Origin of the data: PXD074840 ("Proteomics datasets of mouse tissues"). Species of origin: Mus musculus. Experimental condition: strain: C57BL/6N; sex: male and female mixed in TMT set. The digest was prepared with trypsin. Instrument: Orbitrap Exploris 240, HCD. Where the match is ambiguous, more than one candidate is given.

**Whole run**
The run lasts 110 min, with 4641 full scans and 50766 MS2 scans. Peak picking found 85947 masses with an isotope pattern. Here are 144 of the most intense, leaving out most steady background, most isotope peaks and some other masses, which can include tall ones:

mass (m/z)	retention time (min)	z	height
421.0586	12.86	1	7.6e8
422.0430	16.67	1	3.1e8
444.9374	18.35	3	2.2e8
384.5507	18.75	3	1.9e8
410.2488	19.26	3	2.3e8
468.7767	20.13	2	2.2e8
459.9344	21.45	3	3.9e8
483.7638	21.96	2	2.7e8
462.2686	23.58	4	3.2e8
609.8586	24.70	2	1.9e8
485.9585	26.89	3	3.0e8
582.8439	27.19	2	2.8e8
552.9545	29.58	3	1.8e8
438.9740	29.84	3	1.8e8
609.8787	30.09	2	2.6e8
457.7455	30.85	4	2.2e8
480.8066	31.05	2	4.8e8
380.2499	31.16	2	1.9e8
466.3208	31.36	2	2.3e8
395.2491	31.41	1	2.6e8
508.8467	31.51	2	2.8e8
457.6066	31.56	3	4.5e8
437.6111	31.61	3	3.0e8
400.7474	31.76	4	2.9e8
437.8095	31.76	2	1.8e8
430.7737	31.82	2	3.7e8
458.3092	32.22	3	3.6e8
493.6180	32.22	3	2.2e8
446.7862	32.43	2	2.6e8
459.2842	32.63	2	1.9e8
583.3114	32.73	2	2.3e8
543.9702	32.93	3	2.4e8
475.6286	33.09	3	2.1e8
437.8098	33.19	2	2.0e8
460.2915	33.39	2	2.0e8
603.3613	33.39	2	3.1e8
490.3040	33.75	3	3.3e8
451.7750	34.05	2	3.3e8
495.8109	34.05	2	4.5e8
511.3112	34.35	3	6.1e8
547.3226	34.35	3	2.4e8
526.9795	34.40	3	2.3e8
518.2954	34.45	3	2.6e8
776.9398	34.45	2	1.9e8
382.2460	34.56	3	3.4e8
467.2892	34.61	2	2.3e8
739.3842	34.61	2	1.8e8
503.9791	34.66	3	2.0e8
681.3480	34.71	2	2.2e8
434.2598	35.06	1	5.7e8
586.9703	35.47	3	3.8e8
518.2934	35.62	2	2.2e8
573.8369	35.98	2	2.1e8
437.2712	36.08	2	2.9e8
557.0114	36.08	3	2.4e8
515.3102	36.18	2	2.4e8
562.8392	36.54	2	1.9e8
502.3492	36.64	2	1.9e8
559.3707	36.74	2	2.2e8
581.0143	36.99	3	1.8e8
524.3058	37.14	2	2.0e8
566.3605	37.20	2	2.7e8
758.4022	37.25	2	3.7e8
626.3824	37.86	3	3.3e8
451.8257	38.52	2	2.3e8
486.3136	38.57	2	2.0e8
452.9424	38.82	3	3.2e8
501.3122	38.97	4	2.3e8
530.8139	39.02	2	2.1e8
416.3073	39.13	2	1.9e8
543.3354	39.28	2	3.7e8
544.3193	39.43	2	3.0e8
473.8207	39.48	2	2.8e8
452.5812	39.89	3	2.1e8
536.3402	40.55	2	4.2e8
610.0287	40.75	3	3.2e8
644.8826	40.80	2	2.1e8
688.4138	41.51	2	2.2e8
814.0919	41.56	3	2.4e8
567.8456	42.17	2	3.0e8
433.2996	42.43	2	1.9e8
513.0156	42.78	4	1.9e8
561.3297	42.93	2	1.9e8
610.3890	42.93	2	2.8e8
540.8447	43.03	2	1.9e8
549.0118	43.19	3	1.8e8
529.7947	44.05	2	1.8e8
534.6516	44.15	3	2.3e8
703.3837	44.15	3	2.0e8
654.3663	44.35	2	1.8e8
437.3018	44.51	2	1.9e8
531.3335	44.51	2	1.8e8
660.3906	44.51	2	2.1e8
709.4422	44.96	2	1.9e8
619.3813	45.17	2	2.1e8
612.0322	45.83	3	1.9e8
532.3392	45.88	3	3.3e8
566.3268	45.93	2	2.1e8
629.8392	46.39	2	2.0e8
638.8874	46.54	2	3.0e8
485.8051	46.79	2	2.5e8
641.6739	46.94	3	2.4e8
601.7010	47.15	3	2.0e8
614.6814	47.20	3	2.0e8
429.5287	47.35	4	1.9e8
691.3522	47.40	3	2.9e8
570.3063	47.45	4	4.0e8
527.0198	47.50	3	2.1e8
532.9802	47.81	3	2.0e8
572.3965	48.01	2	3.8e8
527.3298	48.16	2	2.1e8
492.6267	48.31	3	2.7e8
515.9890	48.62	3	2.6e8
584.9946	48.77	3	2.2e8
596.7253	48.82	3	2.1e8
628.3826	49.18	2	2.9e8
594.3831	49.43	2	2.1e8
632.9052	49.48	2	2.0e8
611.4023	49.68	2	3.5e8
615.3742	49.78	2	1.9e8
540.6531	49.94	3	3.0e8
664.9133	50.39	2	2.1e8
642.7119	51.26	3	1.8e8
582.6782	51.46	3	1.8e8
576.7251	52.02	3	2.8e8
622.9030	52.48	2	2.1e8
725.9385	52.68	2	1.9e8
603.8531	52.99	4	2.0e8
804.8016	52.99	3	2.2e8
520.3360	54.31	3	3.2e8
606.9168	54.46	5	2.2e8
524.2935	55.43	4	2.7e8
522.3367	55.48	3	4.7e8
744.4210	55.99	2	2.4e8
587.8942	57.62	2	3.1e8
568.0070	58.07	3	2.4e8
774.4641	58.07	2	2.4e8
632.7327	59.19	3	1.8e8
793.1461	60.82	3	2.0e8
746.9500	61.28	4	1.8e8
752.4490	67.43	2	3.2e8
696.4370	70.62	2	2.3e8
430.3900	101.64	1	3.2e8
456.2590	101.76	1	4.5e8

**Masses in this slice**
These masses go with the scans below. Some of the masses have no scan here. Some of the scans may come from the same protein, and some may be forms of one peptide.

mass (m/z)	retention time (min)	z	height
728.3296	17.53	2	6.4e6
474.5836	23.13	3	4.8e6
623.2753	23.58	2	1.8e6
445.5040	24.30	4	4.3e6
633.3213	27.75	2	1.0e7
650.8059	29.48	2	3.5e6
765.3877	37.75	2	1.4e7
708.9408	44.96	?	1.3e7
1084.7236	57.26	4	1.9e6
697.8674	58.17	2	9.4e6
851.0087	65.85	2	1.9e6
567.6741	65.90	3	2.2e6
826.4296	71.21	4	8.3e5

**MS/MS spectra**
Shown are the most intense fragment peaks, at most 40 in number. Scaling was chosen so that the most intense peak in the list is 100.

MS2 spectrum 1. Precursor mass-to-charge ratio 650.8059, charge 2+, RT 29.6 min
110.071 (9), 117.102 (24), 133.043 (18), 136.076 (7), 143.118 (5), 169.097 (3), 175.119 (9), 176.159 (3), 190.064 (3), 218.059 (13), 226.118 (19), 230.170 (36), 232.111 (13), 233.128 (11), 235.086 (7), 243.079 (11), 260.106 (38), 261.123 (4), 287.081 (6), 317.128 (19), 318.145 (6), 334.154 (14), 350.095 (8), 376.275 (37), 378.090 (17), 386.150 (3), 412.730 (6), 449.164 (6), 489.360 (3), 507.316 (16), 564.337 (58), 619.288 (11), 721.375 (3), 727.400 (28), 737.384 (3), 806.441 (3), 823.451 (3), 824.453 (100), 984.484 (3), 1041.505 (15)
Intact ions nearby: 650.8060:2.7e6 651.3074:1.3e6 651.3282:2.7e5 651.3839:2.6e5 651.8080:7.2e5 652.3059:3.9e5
Ions assigned:
133.043,imm(C(cam))
136.076,imm(Y)
190.064,C(+57.02)G-CO internal
218.059,C(+57.02)G internal
230.170,intact tag
232.111,a_2
233.128,PY-CO internal
260.106,b_2
261.123,PY internal
317.128,b_3
318.145,PYG internal
376.275,y_1
378.090,C(+57.02)GC(+57.02) internal
412.730,y_5^2
507.316,y_2
564.337,y_3
727.400,y_4
824.453,y_5
984.484,y_6
1041.505,y_7
Assignment: VC(+57.02)GC(+57.02)PYGMK(+229.16), 99%

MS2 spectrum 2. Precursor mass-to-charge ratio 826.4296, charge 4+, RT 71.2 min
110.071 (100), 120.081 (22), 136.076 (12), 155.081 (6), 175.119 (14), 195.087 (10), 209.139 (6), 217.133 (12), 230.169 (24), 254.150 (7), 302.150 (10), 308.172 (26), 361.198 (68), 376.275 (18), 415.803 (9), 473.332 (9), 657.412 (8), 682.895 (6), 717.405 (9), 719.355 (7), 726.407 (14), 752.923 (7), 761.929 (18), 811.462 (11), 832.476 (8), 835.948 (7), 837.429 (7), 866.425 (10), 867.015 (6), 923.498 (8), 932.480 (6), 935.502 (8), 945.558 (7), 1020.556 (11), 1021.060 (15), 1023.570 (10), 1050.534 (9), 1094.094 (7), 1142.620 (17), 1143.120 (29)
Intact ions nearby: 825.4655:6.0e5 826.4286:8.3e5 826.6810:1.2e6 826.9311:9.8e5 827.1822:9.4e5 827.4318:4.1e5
Ions assigned:
110.071,imm(H)
120.081,imm(F)
175.119,y_1
195.087,GH internal
230.169,intact tag
302.150,PFG internal
308.172,b_3
361.198,y_2
837.429,y_6
935.502,y_13^2
1020.556,y_15^2
1021.060,y_15^2 13C
1050.534,y_8
1094.094,y_16^2
1142.620,y_17^2
1143.120,y_17^2 13C
Assignment: LGHVDQMTHPFGLTVFK(+229.16)DNVFLTDWR, 90%

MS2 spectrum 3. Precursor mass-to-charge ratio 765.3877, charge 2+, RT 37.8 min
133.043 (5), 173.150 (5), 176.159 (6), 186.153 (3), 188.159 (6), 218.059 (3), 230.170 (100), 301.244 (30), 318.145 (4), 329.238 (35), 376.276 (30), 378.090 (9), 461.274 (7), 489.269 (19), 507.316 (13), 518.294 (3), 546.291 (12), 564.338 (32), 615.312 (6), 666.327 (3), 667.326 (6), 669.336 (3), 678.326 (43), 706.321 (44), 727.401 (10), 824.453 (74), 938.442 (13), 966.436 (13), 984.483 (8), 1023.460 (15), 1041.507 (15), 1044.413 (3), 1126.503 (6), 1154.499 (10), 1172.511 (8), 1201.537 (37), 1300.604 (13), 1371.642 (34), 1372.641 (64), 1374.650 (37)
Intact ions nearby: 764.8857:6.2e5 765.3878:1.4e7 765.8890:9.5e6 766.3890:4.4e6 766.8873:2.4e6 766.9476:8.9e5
Relative to scan 1, the neutral mass is about 229.16 Da heavier. The peaks in common include that scan's y_1, y_2, y_3, y_4, y_5, y_6 and y_7. Moved by the same mass: that scan's b_2 to 489.269, b_3 to 546.291.
Ions assigned:
133.043,imm(C(cam))
218.059,C(+57.02)G internal
230.170,intact tag
301.244,a_1
318.145,PYG internal
329.238,b_1
376.276,y_1
378.090,C(+57.02)GC(+57.02) internal
461.274,a_2
489.269,b_2
507.316,y_2
518.294,a_3
546.291,b_3
564.338,y_3
678.326,a_4
706.321,b_4
727.401,y_4
824.453,y_5
938.442,a_6
966.436,b_6
984.483,y_6
1023.460,b_7
1041.507,y_7
1126.503,a_8
1154.499,b_8
1201.537,y_8
Assignment: (+229.16)-VC(+57.02)GC(+57.02)PYGMK(+229.16), 99%

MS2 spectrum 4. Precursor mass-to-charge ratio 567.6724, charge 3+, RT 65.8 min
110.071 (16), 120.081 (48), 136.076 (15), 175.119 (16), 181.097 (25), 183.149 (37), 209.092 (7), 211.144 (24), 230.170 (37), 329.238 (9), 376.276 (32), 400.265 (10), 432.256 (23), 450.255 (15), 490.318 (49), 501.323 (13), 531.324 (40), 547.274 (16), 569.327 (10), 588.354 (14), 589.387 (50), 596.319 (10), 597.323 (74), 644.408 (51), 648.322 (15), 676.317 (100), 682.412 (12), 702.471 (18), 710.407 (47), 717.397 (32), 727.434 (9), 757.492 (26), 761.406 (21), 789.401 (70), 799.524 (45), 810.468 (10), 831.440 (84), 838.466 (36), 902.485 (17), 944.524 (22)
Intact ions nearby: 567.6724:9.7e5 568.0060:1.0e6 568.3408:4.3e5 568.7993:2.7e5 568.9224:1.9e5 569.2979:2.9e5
Ions assigned:
175.119,y_1
230.170,intact tag
329.238,b_1
432.256,y_4
501.323,b_3
531.324,y_5
588.354,b_4
644.408,y_6
717.397,b_5
757.492,y_7
831.440,b_6
944.524,b_7
Assignment: (+229.16)-VTASENLLLVVASR, 99%

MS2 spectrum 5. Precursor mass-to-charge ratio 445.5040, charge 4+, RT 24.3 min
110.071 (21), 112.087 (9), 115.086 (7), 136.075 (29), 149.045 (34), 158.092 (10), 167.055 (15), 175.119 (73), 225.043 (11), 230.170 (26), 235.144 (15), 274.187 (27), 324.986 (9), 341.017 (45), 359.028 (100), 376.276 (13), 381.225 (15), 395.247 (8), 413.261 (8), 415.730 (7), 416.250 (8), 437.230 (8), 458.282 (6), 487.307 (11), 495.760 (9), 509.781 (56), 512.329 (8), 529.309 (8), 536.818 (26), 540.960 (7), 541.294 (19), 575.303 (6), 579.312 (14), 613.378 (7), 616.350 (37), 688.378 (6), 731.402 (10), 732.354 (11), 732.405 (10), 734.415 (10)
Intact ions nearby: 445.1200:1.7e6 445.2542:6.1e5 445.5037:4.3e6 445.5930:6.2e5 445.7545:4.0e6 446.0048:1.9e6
Ions assigned:
112.087,imm(R-NH3)
158.092,y_1-NH3
175.119,y_1
230.170,intact tag
381.225,y_6^2
395.247,b_3^2
413.261,y_3-NH3
495.760,y_9^2
509.781,b_6^2
512.329,y_4-NH3
575.303,b_7^2
613.378,y_5-NH3
Assignment: (+229.16)-K(+229.16)SDGGDMTVVRR, 90%

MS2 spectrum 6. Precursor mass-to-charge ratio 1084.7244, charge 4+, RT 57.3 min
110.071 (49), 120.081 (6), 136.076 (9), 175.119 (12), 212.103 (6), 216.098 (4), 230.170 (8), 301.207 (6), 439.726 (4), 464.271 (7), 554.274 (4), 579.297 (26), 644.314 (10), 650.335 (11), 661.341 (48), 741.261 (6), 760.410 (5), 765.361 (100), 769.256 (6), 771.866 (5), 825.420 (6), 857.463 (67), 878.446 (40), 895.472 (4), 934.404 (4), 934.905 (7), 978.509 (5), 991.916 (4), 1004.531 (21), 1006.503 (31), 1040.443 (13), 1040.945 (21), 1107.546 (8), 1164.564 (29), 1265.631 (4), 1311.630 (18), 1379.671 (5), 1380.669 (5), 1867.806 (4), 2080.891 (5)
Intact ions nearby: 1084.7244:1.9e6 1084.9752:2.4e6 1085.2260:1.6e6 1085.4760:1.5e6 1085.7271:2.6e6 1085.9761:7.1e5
Ions assigned:
110.071,imm(H)
120.081,imm(F)
136.076,imm(Y)
175.119,y_1
212.103,PN internal
216.098,TN internal
230.170,intact tag
301.207,b_1
464.271,b_2
579.297,b_3
644.314,y_5-NH3
650.335,b_4
661.341,y_5
760.410,y_6
765.361,b_5
857.463,y_7
878.446,b_6
934.404,y_15^2
934.905,y_15^2 13C
978.509,a_7
991.916,y_16^2
1004.531,y_8
1006.503,b_7
1040.443,y_17^2
1040.945,y_17^2 13C
1107.546,b_8
1164.564,b_9
1265.631,b_10
1311.630,y_10
1379.671,b_11
1380.669,b_11 13C
1867.806,y_15
Assignment: (+229.16)-AYDADLQTGTNYC(+57.02)SQTTHPN(+0.98)GDC(+57.02)SHFC(+57.02)FPVPNFQR, 90%

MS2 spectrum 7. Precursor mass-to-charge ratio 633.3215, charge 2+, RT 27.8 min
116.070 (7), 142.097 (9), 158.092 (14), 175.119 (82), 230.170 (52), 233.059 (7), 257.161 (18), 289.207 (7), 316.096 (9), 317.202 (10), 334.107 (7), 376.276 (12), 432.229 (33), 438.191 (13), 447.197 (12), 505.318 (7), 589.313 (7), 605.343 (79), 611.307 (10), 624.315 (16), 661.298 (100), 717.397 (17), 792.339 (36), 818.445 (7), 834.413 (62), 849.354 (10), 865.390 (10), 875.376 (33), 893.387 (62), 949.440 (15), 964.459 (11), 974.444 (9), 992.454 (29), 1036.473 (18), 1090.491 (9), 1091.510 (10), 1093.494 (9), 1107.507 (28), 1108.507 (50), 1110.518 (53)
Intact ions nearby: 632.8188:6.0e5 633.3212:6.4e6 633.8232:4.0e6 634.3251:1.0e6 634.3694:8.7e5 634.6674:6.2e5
Ions assigned:
158.092,y_1-NH3
175.119,y_1
230.170,intact tag
257.161,y_2-NH3
289.207,a_1
317.202,b_1
432.229,b_2
605.343,y_5
624.315,precursor-H2O^2
661.298,b_5
792.339,b_6
834.413,y_8
865.390,a_7
875.376,b_7-H2O
893.387,b_7
949.440,y_9
964.459,a_8
974.444,b_8-H2O
992.454,b_8
Assignment: (+229.16)-SDGGDMTVVR, 99%

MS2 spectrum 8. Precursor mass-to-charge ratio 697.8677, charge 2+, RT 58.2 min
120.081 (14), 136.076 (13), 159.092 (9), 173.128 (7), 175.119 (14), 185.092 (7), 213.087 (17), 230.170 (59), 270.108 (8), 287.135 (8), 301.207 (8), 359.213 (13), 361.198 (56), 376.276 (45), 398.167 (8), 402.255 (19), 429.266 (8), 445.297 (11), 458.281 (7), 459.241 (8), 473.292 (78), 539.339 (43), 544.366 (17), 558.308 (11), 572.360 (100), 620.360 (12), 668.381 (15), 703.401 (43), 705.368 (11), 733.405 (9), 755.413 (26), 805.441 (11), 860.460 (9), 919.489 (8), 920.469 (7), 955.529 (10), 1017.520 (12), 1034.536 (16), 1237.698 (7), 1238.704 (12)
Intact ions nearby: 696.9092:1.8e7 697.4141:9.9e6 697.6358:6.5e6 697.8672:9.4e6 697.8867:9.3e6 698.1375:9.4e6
Ions assigned:
120.081,imm(F)
159.092,imm(W)
175.119,y_1
230.170,intact tag
361.198,y_2
459.241,b_2
558.308,b_3
1034.536,b_7
Assignment: (+229.16)-DNVFLTDWR, 99%
Probable co-eluting peptide: (+229.16)-ATAVMPDGQFK(+229.16)DISLSEYK(+229.16), 4+, precursor 697.64. Ions: y_1 376.276, b_2 402.255, b_3 473.292, y_2 539.339, b_4 572.360, y_3 668.381, b_5 703.401, y_4 755.413, y_6 955.529

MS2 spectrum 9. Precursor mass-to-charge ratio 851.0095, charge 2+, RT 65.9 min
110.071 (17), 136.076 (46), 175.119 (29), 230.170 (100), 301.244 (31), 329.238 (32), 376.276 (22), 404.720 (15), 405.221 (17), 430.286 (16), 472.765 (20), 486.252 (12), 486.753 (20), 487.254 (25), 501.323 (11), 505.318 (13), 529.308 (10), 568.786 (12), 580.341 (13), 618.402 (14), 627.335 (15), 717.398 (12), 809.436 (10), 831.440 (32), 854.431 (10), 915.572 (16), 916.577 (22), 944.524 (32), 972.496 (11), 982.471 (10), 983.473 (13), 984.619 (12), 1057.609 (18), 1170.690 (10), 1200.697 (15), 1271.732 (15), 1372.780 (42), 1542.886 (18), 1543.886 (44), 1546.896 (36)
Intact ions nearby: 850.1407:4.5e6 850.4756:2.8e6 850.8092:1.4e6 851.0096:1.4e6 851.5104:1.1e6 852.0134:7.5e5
Same neutral mass as scan 4, at another charge and at about the same time. Shared peaks include scan 4's b_1, b_3, b_5, b_6, b_7 and y_1.
Ions assigned:
175.119,y_1
230.170,intact tag
301.244,a_1
329.238,b_1
430.286,b_2
501.323,b_3
717.398,b_5
831.440,b_6
944.524,b_7
984.619,y_9
1057.609,b_8
1170.690,b_9
1200.697,y_11
1271.732,y_12
1372.780,y_13
Assignment: (+229.16)-VTASENLLLVVASR, 99%

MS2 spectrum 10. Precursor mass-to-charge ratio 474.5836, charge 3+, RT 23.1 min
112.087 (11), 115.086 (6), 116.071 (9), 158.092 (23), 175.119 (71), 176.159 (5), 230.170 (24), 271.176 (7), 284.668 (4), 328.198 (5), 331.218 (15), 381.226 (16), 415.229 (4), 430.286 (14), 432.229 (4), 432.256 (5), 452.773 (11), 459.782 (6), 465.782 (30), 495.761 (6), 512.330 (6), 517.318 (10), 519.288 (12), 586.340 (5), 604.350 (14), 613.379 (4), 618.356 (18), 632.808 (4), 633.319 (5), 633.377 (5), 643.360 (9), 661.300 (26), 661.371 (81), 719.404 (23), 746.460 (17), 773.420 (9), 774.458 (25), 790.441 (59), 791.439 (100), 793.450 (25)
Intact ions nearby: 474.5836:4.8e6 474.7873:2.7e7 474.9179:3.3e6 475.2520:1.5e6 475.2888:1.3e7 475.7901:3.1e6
Relative to scan 7, the neutral mass is about 156.10 Da heavier. The peaks in common include that scan's b_2, b_5 and y_1.
Ions assigned:
112.087,imm(R-NH3)
158.092,y_1-NH3
175.119,y_1
230.170,intact tag
331.218,y_2
381.226,y_6^2
430.286,y_3
432.229,b_2
495.761,y_9^2
512.330,y_4-NH3
613.379,y_5-NH3
661.300,b_5
Assignment: (+229.16)-SDGGDMTVVRR, 99%
Probable co-eluting peptide: (+229.16)-TVSSGLR, 2+, precursor 474.79. Ions: y_4 432.256, b_3 517.318, y_5 519.288, b_4 604.350, y_6 618.356, b_5 661.371, b_6 774.458

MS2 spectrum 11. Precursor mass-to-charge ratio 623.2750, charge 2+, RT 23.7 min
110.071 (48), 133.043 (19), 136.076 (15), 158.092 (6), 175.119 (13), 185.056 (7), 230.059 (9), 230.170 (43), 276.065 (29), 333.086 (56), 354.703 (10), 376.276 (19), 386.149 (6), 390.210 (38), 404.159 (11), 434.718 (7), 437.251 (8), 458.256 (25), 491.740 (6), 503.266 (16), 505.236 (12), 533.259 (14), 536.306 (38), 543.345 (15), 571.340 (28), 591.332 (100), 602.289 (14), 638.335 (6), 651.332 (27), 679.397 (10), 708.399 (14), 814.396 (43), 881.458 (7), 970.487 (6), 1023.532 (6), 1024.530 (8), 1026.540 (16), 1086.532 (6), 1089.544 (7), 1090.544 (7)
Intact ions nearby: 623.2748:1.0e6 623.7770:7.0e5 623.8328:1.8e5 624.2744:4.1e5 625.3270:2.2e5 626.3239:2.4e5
Ions assigned:
133.043,a_1
136.076,imm(Y)
230.170,intact tag
276.065,b_2
333.086,b_3
376.276,y_1
536.306,y_2
651.332,y_3
814.396,y_4
970.487,y_6
Assignment: C(+57.02)DGVYDC(+57.02)K(+229.16), 99%

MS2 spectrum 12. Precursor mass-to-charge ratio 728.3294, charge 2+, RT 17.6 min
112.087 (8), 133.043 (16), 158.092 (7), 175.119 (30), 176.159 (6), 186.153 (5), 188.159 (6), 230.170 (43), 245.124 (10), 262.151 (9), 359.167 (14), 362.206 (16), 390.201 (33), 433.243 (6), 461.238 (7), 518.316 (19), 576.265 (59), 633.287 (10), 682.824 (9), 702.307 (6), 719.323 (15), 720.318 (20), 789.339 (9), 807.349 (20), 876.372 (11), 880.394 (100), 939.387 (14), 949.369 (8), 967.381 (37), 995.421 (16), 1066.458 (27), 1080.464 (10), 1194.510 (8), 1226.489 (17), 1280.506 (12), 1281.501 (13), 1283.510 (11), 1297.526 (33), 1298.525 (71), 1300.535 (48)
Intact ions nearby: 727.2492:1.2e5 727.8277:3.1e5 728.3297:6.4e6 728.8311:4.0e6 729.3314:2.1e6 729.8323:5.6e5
Ions assigned:
112.087,imm(R-NH3)
133.043,imm(C(cam))
158.092,y_1-NH3
175.119,y_1
230.170,intact tag
245.124,y_2-NH3
262.151,y_2
359.167,y_3-NH3
362.206,a_1
390.201,b_1
433.243,a_2
461.238,b_2
576.265,b_3
633.287,b_4
702.307,b_5-H2O
719.323,precursor-H2O^2
720.318,b_5
789.339,b_6-H2O
807.349,b_6
880.394,y_8
939.387,a_7
949.369,b_7-H2O
967.381,b_7
995.421,y_9
1066.458,y_10
1080.464,b_8
1194.510,b_9
Assignment: (+229.16)-C(+57.02)ADGSSC(+57.02)INSR, 99%

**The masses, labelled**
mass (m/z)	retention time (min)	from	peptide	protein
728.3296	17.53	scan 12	(+229.16)-C(+57.02)ADGSSC(+57.02)INSR	Lrp2
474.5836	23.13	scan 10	(+229.16)-SDGGDMTVVRR	Lrp2
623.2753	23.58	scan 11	C(+57.02)DGVYDC(+57.02)K(+229.16)	Lrp2
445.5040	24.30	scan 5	(+229.16)-K(+229.16)SDGGDMTVVRR	Lrp2
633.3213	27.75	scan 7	(+229.16)-SDGGDMTVVR	Lrp2
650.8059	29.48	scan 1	VC(+57.02)GC(+57.02)PYGMK(+229.16)	Lrp2
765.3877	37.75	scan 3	(+229.16)-VC(+57.02)GC(+57.02)PYGMK(+229.16)	Lrp2
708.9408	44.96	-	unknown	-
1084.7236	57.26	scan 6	(+229.16)-AYDADLQTGTNYC(+57.02)SQTTHPN(+0.98)GDC(+57.02)SHFC(+57.02)FPVPNFQR	Lrp2
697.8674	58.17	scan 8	(+229.16)-DNVFLTDWR	Lrp2
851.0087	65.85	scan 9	(+229.16)-VTASENLLLVVASR	Lrp2
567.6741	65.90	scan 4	(+229.16)-VTASENLLLVVASR	Lrp2
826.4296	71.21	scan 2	LGHVDQMTHPFGLTVFK(+229.16)DNVFLTDWR	Lrp2

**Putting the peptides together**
- Scans 1, 2, 3, 4, 5, 6, 7, 8, 9, 10, 11 and 12: 10 peptides of Low-density lipoprotein receptor-related protein 2 (Lrp2, A2ARV4). These scans cover residues 906-931, 940-951, 961-1004, 1195-1205, 1208-1215 and 1431-1444 of its 4660 residues.